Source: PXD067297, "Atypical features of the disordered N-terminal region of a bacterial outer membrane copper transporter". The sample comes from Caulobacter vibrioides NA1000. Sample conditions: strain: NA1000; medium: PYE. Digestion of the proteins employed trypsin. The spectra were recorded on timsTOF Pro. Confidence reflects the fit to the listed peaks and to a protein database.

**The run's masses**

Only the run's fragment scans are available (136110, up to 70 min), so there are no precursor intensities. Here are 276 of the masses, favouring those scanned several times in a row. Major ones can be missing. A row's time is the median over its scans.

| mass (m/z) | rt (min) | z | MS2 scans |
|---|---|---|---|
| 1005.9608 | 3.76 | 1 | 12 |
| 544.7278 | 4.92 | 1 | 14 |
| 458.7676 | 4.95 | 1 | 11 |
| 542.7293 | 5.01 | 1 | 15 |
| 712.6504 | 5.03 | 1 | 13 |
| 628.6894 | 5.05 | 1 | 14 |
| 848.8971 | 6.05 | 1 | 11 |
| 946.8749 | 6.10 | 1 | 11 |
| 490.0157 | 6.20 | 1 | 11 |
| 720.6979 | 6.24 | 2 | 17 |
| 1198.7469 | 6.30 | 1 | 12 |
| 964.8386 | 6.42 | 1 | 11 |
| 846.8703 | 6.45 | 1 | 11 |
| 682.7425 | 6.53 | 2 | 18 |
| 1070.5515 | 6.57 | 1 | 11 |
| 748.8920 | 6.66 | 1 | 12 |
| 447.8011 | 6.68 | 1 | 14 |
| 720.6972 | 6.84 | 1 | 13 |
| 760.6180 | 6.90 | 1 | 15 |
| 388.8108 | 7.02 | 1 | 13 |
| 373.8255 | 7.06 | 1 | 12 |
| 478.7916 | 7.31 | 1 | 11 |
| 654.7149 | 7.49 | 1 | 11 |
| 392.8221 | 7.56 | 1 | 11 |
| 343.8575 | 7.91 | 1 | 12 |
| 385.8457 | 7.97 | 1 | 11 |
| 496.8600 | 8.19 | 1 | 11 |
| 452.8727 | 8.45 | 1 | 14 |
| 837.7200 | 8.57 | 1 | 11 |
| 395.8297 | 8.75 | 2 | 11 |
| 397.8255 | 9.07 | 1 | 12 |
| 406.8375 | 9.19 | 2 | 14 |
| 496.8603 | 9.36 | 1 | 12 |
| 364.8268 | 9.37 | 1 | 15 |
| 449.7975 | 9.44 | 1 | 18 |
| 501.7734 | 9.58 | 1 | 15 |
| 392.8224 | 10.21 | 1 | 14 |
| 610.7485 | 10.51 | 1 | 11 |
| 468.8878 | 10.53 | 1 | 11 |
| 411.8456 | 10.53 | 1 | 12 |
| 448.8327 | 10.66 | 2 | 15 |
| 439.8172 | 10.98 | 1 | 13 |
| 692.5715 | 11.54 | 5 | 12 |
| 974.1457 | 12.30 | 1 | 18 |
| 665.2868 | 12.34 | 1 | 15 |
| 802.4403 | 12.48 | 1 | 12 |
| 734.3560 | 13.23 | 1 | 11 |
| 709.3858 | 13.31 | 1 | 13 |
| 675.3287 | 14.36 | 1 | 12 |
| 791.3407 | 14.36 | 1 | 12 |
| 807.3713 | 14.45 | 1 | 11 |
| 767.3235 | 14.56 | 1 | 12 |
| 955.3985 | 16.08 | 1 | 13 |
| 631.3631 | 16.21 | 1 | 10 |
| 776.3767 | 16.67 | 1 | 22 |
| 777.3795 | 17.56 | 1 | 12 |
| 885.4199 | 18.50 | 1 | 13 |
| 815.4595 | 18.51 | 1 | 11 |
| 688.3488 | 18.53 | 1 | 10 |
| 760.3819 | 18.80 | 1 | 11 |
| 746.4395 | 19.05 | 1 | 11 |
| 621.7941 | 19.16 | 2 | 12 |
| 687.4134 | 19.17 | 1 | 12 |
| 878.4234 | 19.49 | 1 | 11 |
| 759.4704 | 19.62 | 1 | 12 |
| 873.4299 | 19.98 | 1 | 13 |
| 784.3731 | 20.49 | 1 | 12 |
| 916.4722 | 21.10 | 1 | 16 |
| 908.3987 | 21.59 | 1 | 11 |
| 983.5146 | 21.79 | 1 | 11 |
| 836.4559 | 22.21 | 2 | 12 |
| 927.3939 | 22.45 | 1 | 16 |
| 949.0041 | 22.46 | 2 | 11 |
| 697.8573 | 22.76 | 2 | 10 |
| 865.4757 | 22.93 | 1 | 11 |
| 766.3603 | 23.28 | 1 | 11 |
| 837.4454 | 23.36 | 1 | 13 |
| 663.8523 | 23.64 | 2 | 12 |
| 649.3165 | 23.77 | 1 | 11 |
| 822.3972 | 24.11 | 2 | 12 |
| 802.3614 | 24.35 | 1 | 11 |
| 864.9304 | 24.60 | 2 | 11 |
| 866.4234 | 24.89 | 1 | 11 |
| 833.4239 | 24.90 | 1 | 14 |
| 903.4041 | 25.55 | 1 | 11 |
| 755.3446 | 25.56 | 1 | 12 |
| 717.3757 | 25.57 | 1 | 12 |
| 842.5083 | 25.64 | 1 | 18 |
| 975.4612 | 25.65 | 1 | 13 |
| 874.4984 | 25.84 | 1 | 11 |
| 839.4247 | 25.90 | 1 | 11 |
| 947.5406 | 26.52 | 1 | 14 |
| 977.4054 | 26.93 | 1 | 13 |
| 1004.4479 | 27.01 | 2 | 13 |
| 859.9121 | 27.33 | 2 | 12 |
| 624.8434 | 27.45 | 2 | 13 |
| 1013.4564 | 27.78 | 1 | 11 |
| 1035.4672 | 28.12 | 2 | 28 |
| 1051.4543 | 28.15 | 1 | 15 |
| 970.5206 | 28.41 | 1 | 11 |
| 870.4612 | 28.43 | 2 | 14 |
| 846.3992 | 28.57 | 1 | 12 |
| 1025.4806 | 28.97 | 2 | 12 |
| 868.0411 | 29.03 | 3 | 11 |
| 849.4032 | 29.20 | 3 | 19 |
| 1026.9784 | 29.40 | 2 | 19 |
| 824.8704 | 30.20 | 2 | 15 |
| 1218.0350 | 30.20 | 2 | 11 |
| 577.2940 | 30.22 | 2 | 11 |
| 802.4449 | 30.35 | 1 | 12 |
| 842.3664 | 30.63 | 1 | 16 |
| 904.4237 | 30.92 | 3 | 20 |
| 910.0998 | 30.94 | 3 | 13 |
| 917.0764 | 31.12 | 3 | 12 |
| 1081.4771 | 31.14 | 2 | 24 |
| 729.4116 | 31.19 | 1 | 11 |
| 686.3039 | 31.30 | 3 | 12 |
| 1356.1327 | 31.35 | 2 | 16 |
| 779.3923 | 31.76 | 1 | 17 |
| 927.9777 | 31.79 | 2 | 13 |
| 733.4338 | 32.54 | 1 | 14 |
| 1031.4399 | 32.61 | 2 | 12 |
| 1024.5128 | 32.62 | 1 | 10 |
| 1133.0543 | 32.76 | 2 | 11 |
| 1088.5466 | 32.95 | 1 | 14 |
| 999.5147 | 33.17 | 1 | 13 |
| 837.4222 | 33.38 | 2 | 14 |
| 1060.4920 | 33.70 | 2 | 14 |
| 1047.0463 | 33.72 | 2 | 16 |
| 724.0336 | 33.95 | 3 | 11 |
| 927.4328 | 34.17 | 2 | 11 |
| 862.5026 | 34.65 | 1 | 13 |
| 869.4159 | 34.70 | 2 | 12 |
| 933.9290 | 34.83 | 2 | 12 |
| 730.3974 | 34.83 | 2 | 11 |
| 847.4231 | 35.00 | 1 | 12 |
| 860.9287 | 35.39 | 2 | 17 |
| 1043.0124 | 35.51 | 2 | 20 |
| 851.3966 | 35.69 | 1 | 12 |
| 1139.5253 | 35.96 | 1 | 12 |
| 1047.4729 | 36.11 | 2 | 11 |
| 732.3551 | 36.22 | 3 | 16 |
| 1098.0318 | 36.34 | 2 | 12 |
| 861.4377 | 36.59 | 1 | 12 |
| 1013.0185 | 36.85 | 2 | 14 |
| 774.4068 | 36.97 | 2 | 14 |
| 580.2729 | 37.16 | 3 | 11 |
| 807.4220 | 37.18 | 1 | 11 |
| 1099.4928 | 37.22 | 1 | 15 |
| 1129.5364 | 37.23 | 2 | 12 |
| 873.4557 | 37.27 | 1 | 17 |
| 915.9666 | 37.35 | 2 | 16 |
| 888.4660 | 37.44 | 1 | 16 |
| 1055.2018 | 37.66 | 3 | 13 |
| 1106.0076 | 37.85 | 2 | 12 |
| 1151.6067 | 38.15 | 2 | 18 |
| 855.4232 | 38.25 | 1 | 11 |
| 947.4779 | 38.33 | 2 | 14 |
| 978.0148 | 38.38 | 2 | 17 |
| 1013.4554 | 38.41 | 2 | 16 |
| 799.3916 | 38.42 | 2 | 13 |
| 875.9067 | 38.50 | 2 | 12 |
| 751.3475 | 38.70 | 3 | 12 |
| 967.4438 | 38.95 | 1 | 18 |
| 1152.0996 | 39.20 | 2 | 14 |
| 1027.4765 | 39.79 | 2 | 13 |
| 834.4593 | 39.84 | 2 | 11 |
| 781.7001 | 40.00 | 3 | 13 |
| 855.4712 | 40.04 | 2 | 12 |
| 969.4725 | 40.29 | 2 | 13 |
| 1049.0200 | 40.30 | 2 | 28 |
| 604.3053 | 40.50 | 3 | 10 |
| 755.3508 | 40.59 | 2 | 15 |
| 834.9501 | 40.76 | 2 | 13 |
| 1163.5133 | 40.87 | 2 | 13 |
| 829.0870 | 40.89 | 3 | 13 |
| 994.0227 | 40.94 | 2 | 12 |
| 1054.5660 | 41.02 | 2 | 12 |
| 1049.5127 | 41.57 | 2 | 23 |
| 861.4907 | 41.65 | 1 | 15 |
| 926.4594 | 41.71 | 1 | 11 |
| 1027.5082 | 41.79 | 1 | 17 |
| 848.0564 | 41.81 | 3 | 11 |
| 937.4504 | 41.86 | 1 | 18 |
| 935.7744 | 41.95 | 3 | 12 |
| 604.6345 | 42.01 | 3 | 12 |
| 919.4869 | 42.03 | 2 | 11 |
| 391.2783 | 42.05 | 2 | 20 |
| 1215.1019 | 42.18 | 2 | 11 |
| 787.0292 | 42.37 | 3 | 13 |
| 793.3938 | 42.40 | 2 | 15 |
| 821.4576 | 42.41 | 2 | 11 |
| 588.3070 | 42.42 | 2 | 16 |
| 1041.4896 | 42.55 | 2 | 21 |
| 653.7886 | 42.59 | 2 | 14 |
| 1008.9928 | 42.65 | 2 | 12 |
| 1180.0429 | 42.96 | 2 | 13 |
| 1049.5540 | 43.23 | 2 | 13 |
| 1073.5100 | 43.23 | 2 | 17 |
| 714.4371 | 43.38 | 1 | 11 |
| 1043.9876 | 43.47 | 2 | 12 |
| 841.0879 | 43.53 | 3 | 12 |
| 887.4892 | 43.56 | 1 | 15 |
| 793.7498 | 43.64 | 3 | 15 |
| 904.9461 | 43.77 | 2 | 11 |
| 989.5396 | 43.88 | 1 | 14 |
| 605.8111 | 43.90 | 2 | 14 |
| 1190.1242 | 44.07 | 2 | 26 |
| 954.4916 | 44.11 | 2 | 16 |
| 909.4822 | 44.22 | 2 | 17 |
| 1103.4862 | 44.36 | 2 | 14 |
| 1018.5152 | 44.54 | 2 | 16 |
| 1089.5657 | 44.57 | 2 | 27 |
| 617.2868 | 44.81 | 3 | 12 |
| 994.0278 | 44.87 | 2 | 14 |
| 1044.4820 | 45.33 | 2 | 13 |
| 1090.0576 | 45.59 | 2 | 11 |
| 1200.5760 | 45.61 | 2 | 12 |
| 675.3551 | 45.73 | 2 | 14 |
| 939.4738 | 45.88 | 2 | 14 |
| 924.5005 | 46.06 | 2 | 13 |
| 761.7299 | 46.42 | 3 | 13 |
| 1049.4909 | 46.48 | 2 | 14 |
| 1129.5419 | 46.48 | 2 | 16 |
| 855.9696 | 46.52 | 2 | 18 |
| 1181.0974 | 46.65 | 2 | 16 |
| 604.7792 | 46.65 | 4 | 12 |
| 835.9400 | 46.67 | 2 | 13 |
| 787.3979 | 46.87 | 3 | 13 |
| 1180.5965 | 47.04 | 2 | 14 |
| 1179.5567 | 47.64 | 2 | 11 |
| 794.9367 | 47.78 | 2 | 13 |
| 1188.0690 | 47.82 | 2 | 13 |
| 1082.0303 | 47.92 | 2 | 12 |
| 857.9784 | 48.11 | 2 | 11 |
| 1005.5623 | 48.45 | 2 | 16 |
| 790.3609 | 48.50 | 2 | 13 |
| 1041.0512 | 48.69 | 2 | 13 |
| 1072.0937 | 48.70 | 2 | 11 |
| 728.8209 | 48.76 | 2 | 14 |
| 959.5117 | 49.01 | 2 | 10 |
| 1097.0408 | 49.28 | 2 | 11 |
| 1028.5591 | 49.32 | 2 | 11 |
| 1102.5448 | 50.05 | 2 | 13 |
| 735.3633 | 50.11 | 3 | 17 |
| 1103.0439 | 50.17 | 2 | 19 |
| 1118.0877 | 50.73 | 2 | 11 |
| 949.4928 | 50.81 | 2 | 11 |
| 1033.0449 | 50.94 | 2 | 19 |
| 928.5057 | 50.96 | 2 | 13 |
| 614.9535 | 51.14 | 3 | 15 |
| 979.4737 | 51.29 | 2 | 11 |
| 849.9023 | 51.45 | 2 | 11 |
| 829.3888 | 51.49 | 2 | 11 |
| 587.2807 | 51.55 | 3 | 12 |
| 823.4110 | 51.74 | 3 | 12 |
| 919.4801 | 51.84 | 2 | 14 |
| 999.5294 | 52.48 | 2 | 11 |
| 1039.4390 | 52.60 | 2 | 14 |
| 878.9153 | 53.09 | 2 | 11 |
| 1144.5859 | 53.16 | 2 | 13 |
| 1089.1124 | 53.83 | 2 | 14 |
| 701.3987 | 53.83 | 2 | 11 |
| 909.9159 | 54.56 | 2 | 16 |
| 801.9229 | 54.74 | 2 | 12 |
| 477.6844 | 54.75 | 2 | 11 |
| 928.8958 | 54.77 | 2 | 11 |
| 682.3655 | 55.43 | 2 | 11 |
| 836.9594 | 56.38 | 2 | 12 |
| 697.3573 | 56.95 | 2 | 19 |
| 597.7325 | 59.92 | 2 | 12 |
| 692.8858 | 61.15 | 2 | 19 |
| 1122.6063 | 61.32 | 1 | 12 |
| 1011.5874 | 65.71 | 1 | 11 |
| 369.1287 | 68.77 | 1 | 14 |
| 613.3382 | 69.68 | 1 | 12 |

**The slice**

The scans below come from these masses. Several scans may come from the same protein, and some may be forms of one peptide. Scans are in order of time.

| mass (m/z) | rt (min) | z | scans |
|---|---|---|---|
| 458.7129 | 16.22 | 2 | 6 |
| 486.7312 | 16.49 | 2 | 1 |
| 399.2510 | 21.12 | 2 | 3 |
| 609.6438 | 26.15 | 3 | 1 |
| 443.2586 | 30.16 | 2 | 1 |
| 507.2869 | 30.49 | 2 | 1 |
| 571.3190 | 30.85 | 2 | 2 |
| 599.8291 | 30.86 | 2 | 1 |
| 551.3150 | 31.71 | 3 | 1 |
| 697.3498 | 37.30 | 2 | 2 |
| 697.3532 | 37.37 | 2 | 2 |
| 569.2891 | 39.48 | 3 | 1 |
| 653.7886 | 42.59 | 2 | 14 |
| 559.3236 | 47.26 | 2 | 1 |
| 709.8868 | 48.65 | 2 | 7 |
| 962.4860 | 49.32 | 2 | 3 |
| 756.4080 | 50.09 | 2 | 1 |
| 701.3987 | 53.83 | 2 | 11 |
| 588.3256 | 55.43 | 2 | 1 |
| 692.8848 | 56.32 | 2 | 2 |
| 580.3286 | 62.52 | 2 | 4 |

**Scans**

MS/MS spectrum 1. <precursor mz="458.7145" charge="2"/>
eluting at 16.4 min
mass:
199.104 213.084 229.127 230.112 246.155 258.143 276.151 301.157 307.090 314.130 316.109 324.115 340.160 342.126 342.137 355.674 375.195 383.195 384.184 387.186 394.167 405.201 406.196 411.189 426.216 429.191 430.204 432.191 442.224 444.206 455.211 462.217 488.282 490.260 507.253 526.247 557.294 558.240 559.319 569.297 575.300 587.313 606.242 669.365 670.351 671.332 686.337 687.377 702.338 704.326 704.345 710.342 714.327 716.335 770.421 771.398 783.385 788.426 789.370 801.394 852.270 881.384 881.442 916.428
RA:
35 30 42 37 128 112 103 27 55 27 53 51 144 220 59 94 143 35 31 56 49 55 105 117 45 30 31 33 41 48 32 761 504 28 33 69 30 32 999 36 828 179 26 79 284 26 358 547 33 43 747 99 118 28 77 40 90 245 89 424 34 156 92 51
Interpretation: DPQ(deam)IGEEK (prob. 0.99)
From: Elongation factor Tu (tufA, Q99QM0)
Labelled peaks: 276.151 is y2+ +EK | 405.201 is y3+ +E | 462.217 is y4+ +G | 575.300 is y5+ +I | 704.345 is y6+ +Q(deam) | 801.394 is y7+ +P | 213.084 is b2+ +DP | 342.126 is b3+ +Q(deam) | 455.211 is b4+ +I | 258.143 is y2-H2O+ | 387.186 is y3-H2O+ | 444.206 is y4-H2O+ | 557.294 is y5-H2O+ | 686.337 is y6-H2O+ | 783.385 is y7-H2O+ | 324.115 is b3-H2O+ | 314.130 is a3+ | 526.247 is internal PQ(deam)IGE

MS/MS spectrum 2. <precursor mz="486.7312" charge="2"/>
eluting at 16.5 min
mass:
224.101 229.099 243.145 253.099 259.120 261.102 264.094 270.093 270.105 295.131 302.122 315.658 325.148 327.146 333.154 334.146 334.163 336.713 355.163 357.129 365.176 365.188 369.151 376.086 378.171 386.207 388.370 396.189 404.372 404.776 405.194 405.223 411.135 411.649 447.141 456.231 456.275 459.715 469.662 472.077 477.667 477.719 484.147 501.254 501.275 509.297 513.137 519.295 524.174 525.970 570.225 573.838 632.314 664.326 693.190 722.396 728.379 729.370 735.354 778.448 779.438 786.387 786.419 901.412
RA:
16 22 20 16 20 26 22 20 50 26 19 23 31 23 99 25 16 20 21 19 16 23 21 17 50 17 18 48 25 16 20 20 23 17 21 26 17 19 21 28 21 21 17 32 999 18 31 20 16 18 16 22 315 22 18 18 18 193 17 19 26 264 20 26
Interpretation: ADGPMPQTR (prob. 0.99)
From: Elongation factor Tu (tufA, Q99QM0)
Labelled peaks: 501.275 is y4+ | 632.314 is y5+ +M | 729.370 is y6+ +P | 365.188 is y6++ | 786.387 is y7+ +G | 901.412 is y8+ +D | 477.719 is prec-H2O++ | 229.099 is internal PM | 270.105 is internal DGP

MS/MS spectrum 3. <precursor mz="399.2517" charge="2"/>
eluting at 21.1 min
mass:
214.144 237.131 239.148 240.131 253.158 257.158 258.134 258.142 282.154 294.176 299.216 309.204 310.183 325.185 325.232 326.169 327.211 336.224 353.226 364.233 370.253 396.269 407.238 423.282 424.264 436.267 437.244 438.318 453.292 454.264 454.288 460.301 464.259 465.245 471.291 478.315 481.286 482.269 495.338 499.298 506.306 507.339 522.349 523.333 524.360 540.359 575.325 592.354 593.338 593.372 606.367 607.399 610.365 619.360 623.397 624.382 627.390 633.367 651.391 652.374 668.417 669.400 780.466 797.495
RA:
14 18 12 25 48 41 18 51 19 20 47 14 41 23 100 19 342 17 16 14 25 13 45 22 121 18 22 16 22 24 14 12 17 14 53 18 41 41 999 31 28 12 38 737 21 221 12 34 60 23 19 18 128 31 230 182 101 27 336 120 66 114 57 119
Interpretation: GIRPVQK (prob. 0.98)
From: Elongation factor Tu (tufA, Q99QM0)
Labelled peaks: 471.291 is y4+ | 627.390 is y5+ +R | 327.211 is b3+ +GIR | 424.264 is b4+ +P | 523.333 is b5+ +V | 651.391 is b6+ +Q | 257.158 is y2-H2O+ | 258.142 is y2-NH3+ | 454.264 is y4-NH3+ | 610.365 is y5-NH3+ | 309.204 is b3-H2O+ | 310.183 is b3-NH3+ | 407.238 is b4-NH3+ | 506.306 is b5-NH3+ | 299.216 is a3+ | 396.269 is a4+ | 495.338 is a5+ | 623.397 is a6+ | 797.495 is prec+ | 325.185 is internal PVQ | 353.226 is internal RPV | 481.286 is internal RPVQ

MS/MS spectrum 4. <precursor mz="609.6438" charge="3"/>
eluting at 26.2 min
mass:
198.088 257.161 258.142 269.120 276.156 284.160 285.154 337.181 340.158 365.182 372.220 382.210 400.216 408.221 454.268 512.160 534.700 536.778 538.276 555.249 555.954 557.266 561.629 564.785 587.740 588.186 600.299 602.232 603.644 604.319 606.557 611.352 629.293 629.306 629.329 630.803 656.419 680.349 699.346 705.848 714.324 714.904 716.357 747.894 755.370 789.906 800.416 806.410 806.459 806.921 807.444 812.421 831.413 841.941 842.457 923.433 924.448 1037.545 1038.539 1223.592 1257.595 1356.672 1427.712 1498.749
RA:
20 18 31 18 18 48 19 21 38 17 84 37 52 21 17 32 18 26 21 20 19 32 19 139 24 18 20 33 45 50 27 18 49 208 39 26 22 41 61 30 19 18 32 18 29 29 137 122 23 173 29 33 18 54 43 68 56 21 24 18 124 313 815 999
Interpretation: GSALAAVEGRDPQIGEEK (prob. 0.99)
From: Elongation factor Tu (tufA, Q99QM0)
Labelled peaks: 276.156 is y2+ +EK | 800.416 is y7+ | 564.785 is y10++ +GRD | 1257.595 is y11+ +E | 629.306 is y11++ | 1356.672 is y12+ +V | 1427.712 is y13+ +A | 1498.749 is y14+ +A | 806.410 is y15++ +L | 841.941 is y16++ +A | 561.629 is y16+++ | 400.216 is b5+ | 258.142 is y2-H2O+ | 705.848 is y13-NH3++ | 198.088 is b3-H2O+ | 382.210 is b5-H2O+ | 603.644 is prec-H2O+++

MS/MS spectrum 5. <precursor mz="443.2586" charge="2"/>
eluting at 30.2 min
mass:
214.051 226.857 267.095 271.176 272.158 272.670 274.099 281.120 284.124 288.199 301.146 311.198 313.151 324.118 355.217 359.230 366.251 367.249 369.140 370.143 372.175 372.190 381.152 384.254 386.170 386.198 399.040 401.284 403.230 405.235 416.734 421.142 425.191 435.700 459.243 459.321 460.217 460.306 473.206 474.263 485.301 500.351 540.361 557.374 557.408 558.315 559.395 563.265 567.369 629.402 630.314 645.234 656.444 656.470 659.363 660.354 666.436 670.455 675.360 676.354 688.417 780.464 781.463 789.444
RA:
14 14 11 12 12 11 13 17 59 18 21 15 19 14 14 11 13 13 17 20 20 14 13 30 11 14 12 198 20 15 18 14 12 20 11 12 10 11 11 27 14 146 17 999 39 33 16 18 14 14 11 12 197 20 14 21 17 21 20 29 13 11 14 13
Interpretation: DNVGVLLR (prob. 0.99)
From: Elongation factor Tu (tufA, Q99QM0)
Labelled peaks: 288.199 is y2+ +LR | 401.284 is y3+ +L | 500.351 is y4+ +V | 557.374 is y5+ +G | 656.444 is y6+ +V | 386.170 is b4+ | 271.176 is y2-NH3+ | 384.254 is y3-NH3+ | 369.140 is b4-NH3+ | 301.146 is a3+

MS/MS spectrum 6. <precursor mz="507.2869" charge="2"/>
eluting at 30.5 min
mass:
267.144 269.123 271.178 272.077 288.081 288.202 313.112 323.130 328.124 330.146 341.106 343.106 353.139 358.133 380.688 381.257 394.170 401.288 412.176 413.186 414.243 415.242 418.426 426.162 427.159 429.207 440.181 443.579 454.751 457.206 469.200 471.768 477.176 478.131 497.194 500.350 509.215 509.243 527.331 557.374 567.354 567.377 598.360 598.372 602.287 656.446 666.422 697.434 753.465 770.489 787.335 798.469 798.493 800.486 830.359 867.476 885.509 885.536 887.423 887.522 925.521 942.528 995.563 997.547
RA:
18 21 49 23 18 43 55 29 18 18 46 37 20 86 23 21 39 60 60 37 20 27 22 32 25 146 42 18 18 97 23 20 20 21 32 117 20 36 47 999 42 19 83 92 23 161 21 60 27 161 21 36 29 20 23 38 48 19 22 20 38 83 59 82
Relative to scan 5, the neutral mass is about 128.06 Da heavier. The peaks in common include scan 5's y2+, y3+, y4+, y5+ and y6+.
Interpretation: AGDNVGVLLR (prob. 0.99)
From: Elongation factor Tu (tufA, Q99QM0)
Labelled peaks: 288.202 is y2+ +LR | 401.288 is y3+ +L | 500.350 is y4+ +V | 557.374 is y5+ +G | 656.446 is y6+ +V | 770.489 is y7+ +N | 885.509 is y8+ +D | 942.528 is y9+ +G | 471.768 is y9++ | 358.133 is b4+ | 457.206 is b5+ +V | 271.178 is y2-NH3+ | 753.465 is y7-NH3+ | 925.521 is y9-NH3+ | 341.106 is b4-NH3+ | 440.181 is b5-NH3+ | 497.194 is b6-NH3+ | 429.207 is a5+

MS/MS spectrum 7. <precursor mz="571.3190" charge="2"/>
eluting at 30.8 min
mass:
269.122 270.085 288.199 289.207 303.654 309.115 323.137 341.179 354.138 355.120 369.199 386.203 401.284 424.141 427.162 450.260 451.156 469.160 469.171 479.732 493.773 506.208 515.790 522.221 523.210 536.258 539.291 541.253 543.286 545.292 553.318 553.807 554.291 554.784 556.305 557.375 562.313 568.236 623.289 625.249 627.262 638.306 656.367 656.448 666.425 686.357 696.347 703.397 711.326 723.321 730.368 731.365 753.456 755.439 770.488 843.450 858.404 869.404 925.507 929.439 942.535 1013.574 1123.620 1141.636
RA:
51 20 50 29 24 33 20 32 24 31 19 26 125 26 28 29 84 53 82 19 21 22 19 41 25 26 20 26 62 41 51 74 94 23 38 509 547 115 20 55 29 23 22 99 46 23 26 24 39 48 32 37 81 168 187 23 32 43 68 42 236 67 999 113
Compared with scan 6, the neutral mass is about 128.06 Da heavier. Shared peaks include that scan's y2+, y3+, y5+, y6+, y7+ and y9+. Moved by the same mass: that scan's y8+ to 1013.574 (y10+ here).
Interpretation: QAGDNVGVLLR (prob. 0.99)
From: Elongation factor Tu (tufA, Q99QM0)
Labelled peaks: 288.199 is y2+ +LR | 401.284 is y3+ +L | 557.375 is y5+ +GV | 656.448 is y6+ +V | 770.488 is y7+ +N | 942.535 is y9+ +GD | 1013.574 is y10+ +A | 753.456 is y7-NH3+ | 925.507 is y9-NH3+ | 354.138 is b4-H2O+ | 355.120 is b4-NH3+ | 469.171 is b5-NH3+ | 568.236 is b6-NH3+ | 625.249 is b7-NH3+ | 562.313 is prec-H2O++ | 1141.636 is prec+

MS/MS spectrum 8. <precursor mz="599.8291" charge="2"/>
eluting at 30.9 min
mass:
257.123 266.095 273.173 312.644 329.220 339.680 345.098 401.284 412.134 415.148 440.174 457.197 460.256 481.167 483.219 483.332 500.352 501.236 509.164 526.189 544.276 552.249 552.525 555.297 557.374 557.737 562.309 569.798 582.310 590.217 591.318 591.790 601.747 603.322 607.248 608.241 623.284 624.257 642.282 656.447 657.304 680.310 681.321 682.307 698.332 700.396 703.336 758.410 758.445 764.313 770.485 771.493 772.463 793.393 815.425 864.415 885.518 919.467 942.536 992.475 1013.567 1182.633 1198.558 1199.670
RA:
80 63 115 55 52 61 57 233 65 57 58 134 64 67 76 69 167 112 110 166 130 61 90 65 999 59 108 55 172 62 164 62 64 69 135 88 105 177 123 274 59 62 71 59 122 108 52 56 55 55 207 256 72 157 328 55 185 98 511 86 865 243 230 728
Compared with scan 7, this peptide measures about 57.02 Da heavier. Recurring here: scan 7's y3+, y5+, y6+, y7+, y9+ and y10+.
Interpretation: GQAGDNVGVLLR (prob. 0.99)
From: Elongation factor Tu (tufA, Q99QM0)
Labelled peaks: 401.284 is y3+ +LLR | 500.352 is y4+ +V | 557.374 is y5+ +G | 656.447 is y6+ +V | 770.485 is y7+ +N | 885.518 is y8+ +D | 942.536 is y9+ +G | 1013.567 is y10+ +A | 257.123 is b3+ +GQA | 642.282 is b7+ | 483.332 is y4-NH3+ | 562.309 is y11-H2O++ | 526.189 is b6-NH3+ | 591.318 is prec-NH3++

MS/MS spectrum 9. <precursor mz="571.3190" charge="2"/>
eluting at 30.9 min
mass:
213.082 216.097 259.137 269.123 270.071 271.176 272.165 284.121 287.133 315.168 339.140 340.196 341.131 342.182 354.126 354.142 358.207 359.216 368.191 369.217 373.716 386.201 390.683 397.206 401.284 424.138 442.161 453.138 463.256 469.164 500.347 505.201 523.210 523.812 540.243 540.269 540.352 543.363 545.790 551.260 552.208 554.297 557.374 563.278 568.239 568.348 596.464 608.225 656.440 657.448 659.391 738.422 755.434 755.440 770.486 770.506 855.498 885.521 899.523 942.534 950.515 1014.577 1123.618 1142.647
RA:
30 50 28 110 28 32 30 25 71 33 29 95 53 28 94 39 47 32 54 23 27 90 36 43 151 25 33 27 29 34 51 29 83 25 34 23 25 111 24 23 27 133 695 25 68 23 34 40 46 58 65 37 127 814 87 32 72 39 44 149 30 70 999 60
The same precursor as scan 7 and at about the same time. The peaks in common include scan 7's y3+, y5+, y6+, y7+ and y9+.
Interpretation: QAGDNVGVLLR (prob. 0.99)
From: Elongation factor Tu (tufA, Q99QM0)
Labelled peaks: 401.284 is y3+ +LLR | 500.347 is y4+ +V | 557.374 is y5+ +G | 656.440 is y6+ +V | 770.486 is y7+ +N | 885.521 is y8+ +D | 942.534 is y9+ +G | 271.176 is y2-NH3+ | 540.352 is y5-NH3+ | 463.256 is y9-NH3++ | 354.142 is b4-H2O+ | 469.164 is b5-NH3+ | 568.239 is b6-NH3+

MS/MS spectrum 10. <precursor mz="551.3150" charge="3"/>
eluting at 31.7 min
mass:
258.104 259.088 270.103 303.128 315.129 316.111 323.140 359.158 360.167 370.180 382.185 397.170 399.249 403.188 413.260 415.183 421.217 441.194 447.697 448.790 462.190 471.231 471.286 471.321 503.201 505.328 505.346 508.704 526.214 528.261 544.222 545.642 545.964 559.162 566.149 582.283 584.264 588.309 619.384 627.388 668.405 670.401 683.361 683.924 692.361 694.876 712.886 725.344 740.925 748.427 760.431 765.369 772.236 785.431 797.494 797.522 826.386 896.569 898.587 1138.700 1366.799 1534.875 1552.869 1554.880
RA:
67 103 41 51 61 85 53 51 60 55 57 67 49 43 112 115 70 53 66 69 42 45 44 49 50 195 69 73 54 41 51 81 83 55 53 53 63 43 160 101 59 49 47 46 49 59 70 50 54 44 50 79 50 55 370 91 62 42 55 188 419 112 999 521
Interpretation: VGEEVEIVGIRPVQK (prob. 0.99)
From: Elongation factor Tu (tufA, Q99QM0)
Labelled peaks: 471.286 is y4+ | 627.388 is y5+ +R | 797.494 is y7+ +GI | 399.249 is y7++ | 896.569 is y8+ +V | 448.790 is y8++ | 505.328 is y9++ +I | 1138.700 is y10+ +E | 619.384 is y11++ +V | 1366.799 is y12+ +E | 748.427 is y13++ +E | 1552.869 is y14+ +G | 415.183 is b4+ | 1534.875 is y14-H2O+ | 397.170 is b4-H2O+ | 545.642 is prec-NH3+++ | 316.111 is internal GEE

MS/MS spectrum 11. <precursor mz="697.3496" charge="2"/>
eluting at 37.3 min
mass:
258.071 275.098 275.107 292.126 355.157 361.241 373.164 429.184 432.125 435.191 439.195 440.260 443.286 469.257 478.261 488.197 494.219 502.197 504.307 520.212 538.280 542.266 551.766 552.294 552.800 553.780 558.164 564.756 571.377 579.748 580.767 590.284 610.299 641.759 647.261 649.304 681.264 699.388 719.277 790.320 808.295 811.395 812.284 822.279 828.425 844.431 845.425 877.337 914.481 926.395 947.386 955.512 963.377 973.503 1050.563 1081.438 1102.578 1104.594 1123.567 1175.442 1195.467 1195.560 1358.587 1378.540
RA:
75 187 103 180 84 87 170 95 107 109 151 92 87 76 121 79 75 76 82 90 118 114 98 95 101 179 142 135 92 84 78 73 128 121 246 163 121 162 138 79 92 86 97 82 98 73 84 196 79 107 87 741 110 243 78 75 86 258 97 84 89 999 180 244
Interpretation: YQFPGDDIPITK (prob. 0.55)
From: Elongation factor Tu (tufA, Q99QM0), if the peptide is right
Labelled peaks: 361.241 is y3+ +ITK | 571.377 is y5+ +IP | 955.512 is y9+ | 478.261 is y9++ | 1102.578 is y10+ +F | 292.126 is b2+ +YQ | 439.195 is b3+ +F | 469.257 is y9-H2O++ | 275.107 is b2-NH3+

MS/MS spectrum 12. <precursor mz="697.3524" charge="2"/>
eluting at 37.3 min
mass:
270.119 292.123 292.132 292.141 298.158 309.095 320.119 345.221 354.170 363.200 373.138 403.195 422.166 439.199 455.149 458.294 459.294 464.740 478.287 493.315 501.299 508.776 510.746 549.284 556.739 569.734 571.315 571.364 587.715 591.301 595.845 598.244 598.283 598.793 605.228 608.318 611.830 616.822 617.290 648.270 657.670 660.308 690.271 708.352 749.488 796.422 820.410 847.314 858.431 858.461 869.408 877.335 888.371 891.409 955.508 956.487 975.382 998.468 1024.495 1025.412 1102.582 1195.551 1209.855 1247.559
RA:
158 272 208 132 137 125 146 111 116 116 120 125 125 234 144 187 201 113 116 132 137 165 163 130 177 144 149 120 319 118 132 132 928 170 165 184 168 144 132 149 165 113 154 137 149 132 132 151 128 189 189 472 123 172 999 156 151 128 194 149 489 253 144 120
Interpretation: YQFPGDDIPITK (prob. 0.70)
From: Elongation factor Tu (tufA, Q99QM0), if the peptide is right
Labelled peaks: 458.294 is y4+ | 858.461 is y8+ | 955.508 is y9+ +P | 1102.582 is y10+ +F | 292.132 is b2+ +YQ | 439.199 is b3+ +F | 422.166 is b3-NH3+

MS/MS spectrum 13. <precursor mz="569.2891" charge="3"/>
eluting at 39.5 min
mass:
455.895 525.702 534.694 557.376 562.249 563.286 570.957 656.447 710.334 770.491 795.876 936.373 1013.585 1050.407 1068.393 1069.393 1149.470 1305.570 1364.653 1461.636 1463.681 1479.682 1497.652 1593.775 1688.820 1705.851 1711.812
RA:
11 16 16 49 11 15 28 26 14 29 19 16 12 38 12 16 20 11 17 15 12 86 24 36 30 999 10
Interpretation: LLDQGQAGDNVGVLLR, carrying a calcium ion in place of two protons (+37.947 Da) at an undetermined site (prob. 0.40)
From: Elongation factor Tu (tufA, Q99QM0), if the peptide is right
Labelled peaks: 557.376 is y5+ | 656.447 is y6+ +V | 770.491 is y7+ +N | 1013.585 is y10+ +AGD | 1479.682 is y14+ | 936.373 is b9+ | 1050.407 is b10+ +N | 1149.470 is b11+ +V | 1305.570 is b13+ +GV | 563.286 is prec-H2O+++ | 1705.851 is prec+

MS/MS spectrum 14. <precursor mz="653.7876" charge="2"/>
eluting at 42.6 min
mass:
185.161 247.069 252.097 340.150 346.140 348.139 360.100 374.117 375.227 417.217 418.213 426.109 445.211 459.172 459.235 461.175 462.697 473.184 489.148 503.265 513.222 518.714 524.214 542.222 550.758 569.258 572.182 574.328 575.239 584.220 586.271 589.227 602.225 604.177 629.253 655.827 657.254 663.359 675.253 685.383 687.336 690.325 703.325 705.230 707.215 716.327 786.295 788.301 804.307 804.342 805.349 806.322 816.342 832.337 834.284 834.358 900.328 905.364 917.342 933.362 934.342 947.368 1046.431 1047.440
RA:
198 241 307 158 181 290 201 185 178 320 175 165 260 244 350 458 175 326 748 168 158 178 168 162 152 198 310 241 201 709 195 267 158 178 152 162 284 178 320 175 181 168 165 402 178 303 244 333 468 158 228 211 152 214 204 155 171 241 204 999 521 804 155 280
Interpretation: VDMVDDEELLE (prob. 0.99)
From: Elongation factor Tu (tufA, Q99QM0)
Labelled peaks: 503.265 is y4+ | 346.140 is b3+ +VDM | 445.211 is b4+ +V | 675.253 is b6+ +DD | 804.307 is b7+ +E | 933.362 is b8+ +E | 1046.431 is b9+ +L | 542.222 is b5-H2O+ | 657.254 is b6-H2O+ | 786.295 is b7-H2O+ | 417.217 is a4+

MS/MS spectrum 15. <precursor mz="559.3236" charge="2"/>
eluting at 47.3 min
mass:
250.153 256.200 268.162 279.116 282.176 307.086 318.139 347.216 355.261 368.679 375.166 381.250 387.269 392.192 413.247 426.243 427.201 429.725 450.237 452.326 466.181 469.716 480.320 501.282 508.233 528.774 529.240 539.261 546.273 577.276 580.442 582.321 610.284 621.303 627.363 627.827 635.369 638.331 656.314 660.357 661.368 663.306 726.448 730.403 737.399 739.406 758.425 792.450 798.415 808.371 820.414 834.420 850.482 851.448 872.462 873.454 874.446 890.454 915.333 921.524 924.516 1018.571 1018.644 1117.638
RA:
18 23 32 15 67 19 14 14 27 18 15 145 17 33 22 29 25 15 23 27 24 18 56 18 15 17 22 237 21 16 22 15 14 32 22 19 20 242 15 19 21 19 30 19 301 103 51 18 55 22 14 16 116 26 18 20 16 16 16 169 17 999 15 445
Interpretation: VPALVVFMNK (prob. 0.99)
From: Elongation factor Tu (tufA, Q99QM0)
Labelled peaks: 392.192 is y3+ +MNK | 539.261 is y4+ +F | 638.331 is y5+ +V | 737.399 is y6+ +V | 850.482 is y7+ +L | 921.524 is y8+ +A | 1018.571 is y9+ +P | 268.162 is b3+ +VPA | 381.250 is b4+ +L | 480.320 is b5+ +V | 726.448 is b7+ +VF | 375.166 is y3-NH3+ | 621.303 is y5-NH3+ | 501.282 is y9-NH3++ | 250.153 is b3-H2O+ | 1117.638 is prec+ | 279.116 is internal FM

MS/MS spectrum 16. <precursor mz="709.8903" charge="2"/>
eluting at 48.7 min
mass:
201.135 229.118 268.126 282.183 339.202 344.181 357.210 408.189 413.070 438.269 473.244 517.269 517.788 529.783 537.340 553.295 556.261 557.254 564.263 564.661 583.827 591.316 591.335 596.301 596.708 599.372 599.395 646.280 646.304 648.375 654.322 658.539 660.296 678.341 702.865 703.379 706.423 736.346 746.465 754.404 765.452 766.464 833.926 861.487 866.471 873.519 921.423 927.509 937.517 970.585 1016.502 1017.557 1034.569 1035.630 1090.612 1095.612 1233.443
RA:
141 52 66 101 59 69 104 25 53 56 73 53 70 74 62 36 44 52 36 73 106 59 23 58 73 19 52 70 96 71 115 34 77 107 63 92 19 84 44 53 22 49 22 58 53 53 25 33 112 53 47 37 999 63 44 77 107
Interpretation: Q(deam)VGVPALVVFM(ox)NK (prob. 0.99)
From: Elongation factor Tu (tufA, Q99QM0)
Labelled peaks: 408.189 is y3+ +M(ox)NK | 654.322 is y5+ +VF | 866.471 is y7+ +LV | 937.517 is y8+ +A | 1034.569 is y9+ +P | 517.788 is y9++ | 229.118 is b2+ +Q(deam)V | 553.295 is b6+ | 765.452 is b8+ +LV | 873.519 is y8-CH4SO+ | 1017.557 is y9-NH3+ | 268.126 is b3-H2O+ | 648.375 is b7-H2O+ | 282.183 is internal PAL

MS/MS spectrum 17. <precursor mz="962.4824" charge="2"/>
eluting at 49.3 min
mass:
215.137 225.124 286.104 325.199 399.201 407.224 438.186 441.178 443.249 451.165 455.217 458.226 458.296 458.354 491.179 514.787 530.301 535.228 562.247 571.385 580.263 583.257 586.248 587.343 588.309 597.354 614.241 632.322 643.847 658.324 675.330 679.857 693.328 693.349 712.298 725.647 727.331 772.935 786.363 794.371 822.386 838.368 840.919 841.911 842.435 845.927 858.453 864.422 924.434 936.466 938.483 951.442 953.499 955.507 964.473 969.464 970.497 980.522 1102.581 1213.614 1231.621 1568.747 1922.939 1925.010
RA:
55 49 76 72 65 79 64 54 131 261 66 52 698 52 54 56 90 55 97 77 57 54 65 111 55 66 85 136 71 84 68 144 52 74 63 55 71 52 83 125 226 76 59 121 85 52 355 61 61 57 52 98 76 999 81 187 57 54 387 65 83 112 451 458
Interpretation: ELLSSYQ(deam)FPGDDIPITK (prob. 0.99)
From: Elongation factor Tu (tufA, Q99QM0)
Labelled peaks: 458.296 is y4+ | 571.385 is y5+ +I | 858.453 is y8+ +GDD | 955.507 is y9+ +P | 1102.581 is y10+ +F | 1231.621 is y11+ +Q(deam) | 1568.747 is y14+ +SSY | 443.249 is b4+ | 693.349 is b6+ +SY | 822.386 is b7+ +Q(deam) | 969.464 is b8+ +F | 938.483 is y9-NH3+ | 1213.614 is y11-H2O+ | 225.124 is b2-H2O+ | 675.330 is b6-H2O+ | 951.442 is b8-H2O+ | 215.137 is a2+

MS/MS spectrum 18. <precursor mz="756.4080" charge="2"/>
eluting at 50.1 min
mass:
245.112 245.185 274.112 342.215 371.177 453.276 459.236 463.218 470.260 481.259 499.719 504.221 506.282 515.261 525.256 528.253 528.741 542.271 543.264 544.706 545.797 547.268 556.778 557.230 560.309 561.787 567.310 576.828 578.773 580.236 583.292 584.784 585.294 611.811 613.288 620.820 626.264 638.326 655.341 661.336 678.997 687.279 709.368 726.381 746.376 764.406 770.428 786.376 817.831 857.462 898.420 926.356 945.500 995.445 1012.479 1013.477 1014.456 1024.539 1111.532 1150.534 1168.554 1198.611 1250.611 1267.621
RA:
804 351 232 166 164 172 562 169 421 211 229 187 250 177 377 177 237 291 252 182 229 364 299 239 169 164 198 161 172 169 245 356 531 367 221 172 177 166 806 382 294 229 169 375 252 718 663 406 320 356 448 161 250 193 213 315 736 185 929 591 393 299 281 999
Interpretation: LLDQGQAGDNVGVLL (prob. 0.99)
From: Elongation factor Tu (tufA, Q99QM0)
Labelled peaks: 245.185 is y2+ +LL | 857.462 is y9+ | 470.260 is b4+ | 655.341 is b6+ +GQ | 726.381 is b7+ +A | 898.420 is b9+ +GD | 1012.479 is b10+ +N | 1111.532 is b11+ +V | 1168.554 is b12+ +G | 1267.621 is b13+ +V | 1024.539 is y11-H2O+ | 995.445 is b10-NH3+ | 1150.534 is b12-H2O+ | 1250.611 is b13-NH3+

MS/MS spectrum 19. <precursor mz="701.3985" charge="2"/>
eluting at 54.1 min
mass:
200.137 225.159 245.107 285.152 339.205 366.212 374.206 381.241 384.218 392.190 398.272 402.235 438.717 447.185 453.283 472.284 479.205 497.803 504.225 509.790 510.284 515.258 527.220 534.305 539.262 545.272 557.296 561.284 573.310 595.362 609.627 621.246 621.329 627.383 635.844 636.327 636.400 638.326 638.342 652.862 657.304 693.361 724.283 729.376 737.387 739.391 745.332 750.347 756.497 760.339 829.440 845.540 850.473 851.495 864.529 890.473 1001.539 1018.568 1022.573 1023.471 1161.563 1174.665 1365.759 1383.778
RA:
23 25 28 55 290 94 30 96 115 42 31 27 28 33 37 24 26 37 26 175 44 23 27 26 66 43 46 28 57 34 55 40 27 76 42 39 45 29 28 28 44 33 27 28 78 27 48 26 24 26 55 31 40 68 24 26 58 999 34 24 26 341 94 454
Compared with scan 15, this peptide measures about 284.15 Da heavier. The peaks in common include scan 15's y3+, y4+, y5+, y6+, y7+ and y9+.
Interpretation: QVGVPALVVFMNK (prob. 0.99)
From: Elongation factor Tu (tufA, Q99QM0)
Labelled peaks: 392.190 is y3+ +MNK | 539.262 is y4+ +F | 638.326 is y5+ +V | 737.387 is y6+ +V | 850.473 is y7+ +L | 1018.568 is y9+ +PA | 509.790 is y9++ | 1174.665 is y11+ +GV | 285.152 is b3+ +QVG | 384.218 is b4+ +V | 1001.539 is y9-NH3+ | 366.212 is b4-H2O+ | 534.305 is b6-H2O+ | 845.540 is b9-H2O+ | 200.137 is a2+ | 627.383 is internal PALVVF

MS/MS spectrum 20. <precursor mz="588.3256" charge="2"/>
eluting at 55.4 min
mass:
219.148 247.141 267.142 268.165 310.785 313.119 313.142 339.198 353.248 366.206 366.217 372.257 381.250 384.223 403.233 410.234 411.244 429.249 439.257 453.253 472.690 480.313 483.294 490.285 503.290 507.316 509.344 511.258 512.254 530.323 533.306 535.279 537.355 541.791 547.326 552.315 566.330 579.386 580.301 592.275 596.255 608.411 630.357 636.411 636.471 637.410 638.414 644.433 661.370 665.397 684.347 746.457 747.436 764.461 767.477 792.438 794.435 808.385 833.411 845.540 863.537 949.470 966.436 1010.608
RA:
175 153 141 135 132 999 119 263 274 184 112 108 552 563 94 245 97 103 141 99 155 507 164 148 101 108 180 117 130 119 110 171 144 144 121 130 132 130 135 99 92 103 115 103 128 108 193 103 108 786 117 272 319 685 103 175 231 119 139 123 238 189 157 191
Relative to scan 19, this peptide measures about 226.15 Da lighter. Recurring here: scan 19's b4+. Moved by the same mass: that scan's y4+ to 313.119 (y2+ here), y9+ to 792.438 (y7+ here).
Interpretation: QVGVPALVVFM(ox) (prob. 0.99)
From: Elongation factor Tu (tufA, Q99QM0)
Labelled peaks: 313.119 is y2+ +FM(ox) | 511.258 is y4+ +VV | 792.438 is y7+ +PAL | 384.223 is b4+ | 552.315 is b6+ +PA | 665.397 is b7+ +L | 764.461 is b8+ +V | 863.537 is b9+ +V | 1010.608 is b10+ +F | 267.142 is b3-H2O+ | 366.217 is b4-H2O+ | 535.279 is b6-NH3+ | 746.457 is b8-H2O+ | 747.436 is b8-NH3+ | 845.540 is b9-H2O+ | 268.165 is internal VPA | 381.250 is internal VPAL

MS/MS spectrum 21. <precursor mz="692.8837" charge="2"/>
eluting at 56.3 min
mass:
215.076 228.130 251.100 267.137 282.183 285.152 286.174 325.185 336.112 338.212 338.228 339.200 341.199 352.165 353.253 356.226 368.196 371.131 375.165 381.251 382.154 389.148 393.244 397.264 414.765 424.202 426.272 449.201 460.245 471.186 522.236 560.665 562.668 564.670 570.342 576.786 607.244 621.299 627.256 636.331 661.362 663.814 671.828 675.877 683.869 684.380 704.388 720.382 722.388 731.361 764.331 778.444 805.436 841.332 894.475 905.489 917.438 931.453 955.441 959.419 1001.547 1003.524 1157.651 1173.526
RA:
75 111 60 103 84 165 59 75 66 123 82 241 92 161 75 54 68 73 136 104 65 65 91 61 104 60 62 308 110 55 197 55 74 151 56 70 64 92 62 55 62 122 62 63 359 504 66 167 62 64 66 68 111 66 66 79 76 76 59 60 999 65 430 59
Compared with scan 19, this peptide measures about 17.03 Da lighter. Recurring here: scan 19's b3+. Moved by the same mass: scan 19's y3+ to 375.165, y4+ to 522.236, y5+ to 621.299, y9+ to 1001.547, y11+ to 1157.651.
Interpretation: QVGVPALVVFMN(-nh3)K (prob. 0.70)
From: Elongation factor Tu (tufA, Q99QM0), if the peptide is right
Labelled peaks: 375.165 is y3+ +MN(-nh3)K | 522.236 is y4+ +F | 621.299 is y5+ +V | 720.382 is y6+ +V | 1001.547 is y9+ +PAL | 1157.651 is y11+ +GV | 285.152 is b3+ +QVG | 683.869 is prec-H2O++ | 684.380 is prec-NH3++ | 325.185 is internal GVPA | 381.251 is internal VPAL

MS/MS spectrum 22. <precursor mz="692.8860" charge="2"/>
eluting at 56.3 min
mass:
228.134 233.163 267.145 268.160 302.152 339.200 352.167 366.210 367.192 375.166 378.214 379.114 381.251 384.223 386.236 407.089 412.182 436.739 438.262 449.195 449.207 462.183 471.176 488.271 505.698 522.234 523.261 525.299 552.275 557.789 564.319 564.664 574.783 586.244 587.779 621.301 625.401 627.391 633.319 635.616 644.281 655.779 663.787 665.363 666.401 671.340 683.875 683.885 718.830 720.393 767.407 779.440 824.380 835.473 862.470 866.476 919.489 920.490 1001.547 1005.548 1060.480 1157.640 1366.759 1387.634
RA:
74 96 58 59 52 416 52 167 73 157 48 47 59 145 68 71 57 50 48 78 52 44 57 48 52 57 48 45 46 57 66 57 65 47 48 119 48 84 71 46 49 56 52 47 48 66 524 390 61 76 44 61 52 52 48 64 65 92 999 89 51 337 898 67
Interpretation: QVGVPALVVFMN(-nh3)K (prob. 0.40)
From: Elongation factor Tu (tufA, Q99QM0), if the peptide is right
Labelled peaks: 375.166 is y3+ +MN(-nh3)K | 522.234 is y4+ +F | 621.301 is y5+ +V | 1001.547 is y9+ | 1157.640 is y11+ +GV | 228.134 is b2+ +QV | 384.223 is b4+ +GV | 267.145 is b3-H2O+ | 366.210 is b4-H2O+ | 367.192 is b4-NH3+ | 683.885 is prec-H2O++ | 381.251 is internal VPAL

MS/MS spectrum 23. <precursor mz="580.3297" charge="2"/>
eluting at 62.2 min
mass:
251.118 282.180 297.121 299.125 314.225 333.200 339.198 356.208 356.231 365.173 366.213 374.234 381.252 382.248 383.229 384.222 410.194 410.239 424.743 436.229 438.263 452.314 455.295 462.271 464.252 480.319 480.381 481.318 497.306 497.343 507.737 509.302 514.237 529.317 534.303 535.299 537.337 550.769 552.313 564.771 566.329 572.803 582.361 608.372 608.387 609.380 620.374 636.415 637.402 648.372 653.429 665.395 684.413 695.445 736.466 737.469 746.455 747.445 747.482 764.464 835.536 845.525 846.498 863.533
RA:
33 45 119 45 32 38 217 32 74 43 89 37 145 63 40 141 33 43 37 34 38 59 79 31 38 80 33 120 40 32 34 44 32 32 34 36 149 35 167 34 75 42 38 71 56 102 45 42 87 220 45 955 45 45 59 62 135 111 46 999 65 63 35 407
Relative to scan 20, the neutral mass is about 15.99 Da lighter. Shared peaks include that scan's b4+, b6+, b7+, b8+ and b9+.
Interpretation: QVGVPALVVFM (prob. 0.99)
From: Elongation factor Tu (tufA, Q99QM0)
Labelled peaks: 384.222 is b4+ | 552.313 is b6+ +PA | 665.395 is b7+ +L | 764.464 is b8+ +V | 863.533 is b9+ +V | 366.213 is b4-H2O+ | 464.252 is b5-NH3+ | 534.303 is b6-H2O+ | 648.372 is b7-NH3+ | 746.455 is b8-H2O+ | 845.525 is b9-H2O+ | 846.498 is b9-NH3+ | 356.231 is a4+ | 637.402 is a7+ | 736.466 is a8+ | 835.536 is a9+ | 282.180 is internal PAL | 381.252 is internal VPAL | 480.319 is internal PALVV

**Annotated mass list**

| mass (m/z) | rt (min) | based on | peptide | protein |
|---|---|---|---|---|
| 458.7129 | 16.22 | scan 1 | DPQ(deam)IGEEK | tufA |
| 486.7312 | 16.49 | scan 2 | ADGPMPQTR | tufA |
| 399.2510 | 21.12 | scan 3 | GIRPVQK | tufA |
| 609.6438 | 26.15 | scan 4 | GSALAAVEGRDPQIGEEK | tufA |
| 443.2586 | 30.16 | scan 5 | DNVGVLLR | tufA |
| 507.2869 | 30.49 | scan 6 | AGDNVGVLLR | tufA |
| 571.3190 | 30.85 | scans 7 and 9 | QAGDNVGVLLR | tufA |
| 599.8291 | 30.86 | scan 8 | GQAGDNVGVLLR | tufA |
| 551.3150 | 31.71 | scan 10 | VGEEVEIVGIRPVQK | tufA |
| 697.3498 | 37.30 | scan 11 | YQFPGDDIPITK (uncertain) | tufA, if the peptide is right |
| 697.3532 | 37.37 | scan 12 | YQFPGDDIPITK (uncertain) | tufA, if the peptide is right |
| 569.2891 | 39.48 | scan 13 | LLDQGQAGDNVGVLLR plus a calcium ion in place of two protons (+37.947 Da), site not determined (only a guess) | tufA, if the peptide is right |
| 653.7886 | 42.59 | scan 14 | VDMVDDEELLE | tufA |
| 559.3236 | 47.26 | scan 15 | VPALVVFMNK | tufA |
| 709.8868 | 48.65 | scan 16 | Q(deam)VGVPALVVFM(ox)NK | tufA |
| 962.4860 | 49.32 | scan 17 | ELLSSYQ(deam)FPGDDIPITK | tufA |
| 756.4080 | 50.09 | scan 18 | LLDQGQAGDNVGVLL | tufA |
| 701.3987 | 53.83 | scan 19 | QVGVPALVVFMNK | tufA |
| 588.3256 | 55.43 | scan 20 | QVGVPALVVFM(ox) | tufA |
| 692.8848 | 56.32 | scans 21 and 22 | QVGVPALVVFMN(-nh3)K (uncertain) | tufA, if the peptide is right |
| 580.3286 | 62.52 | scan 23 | QVGVPALVVFM | tufA |

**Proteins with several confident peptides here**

- Scans 1, 2, 3, 4, 5, 6, 7, 8, 9, 10, 14, 15, 16, 17, 18, 19, 20 and 23: 15 peptides of Elongation factor Tu (tufA, Q99QM0). These scans cover residues 109-117, 125-148, 156-190, 241-255 and 267-282 of its 396 residues. Scans 11, 12, 13, 21 and 22 may belong here too.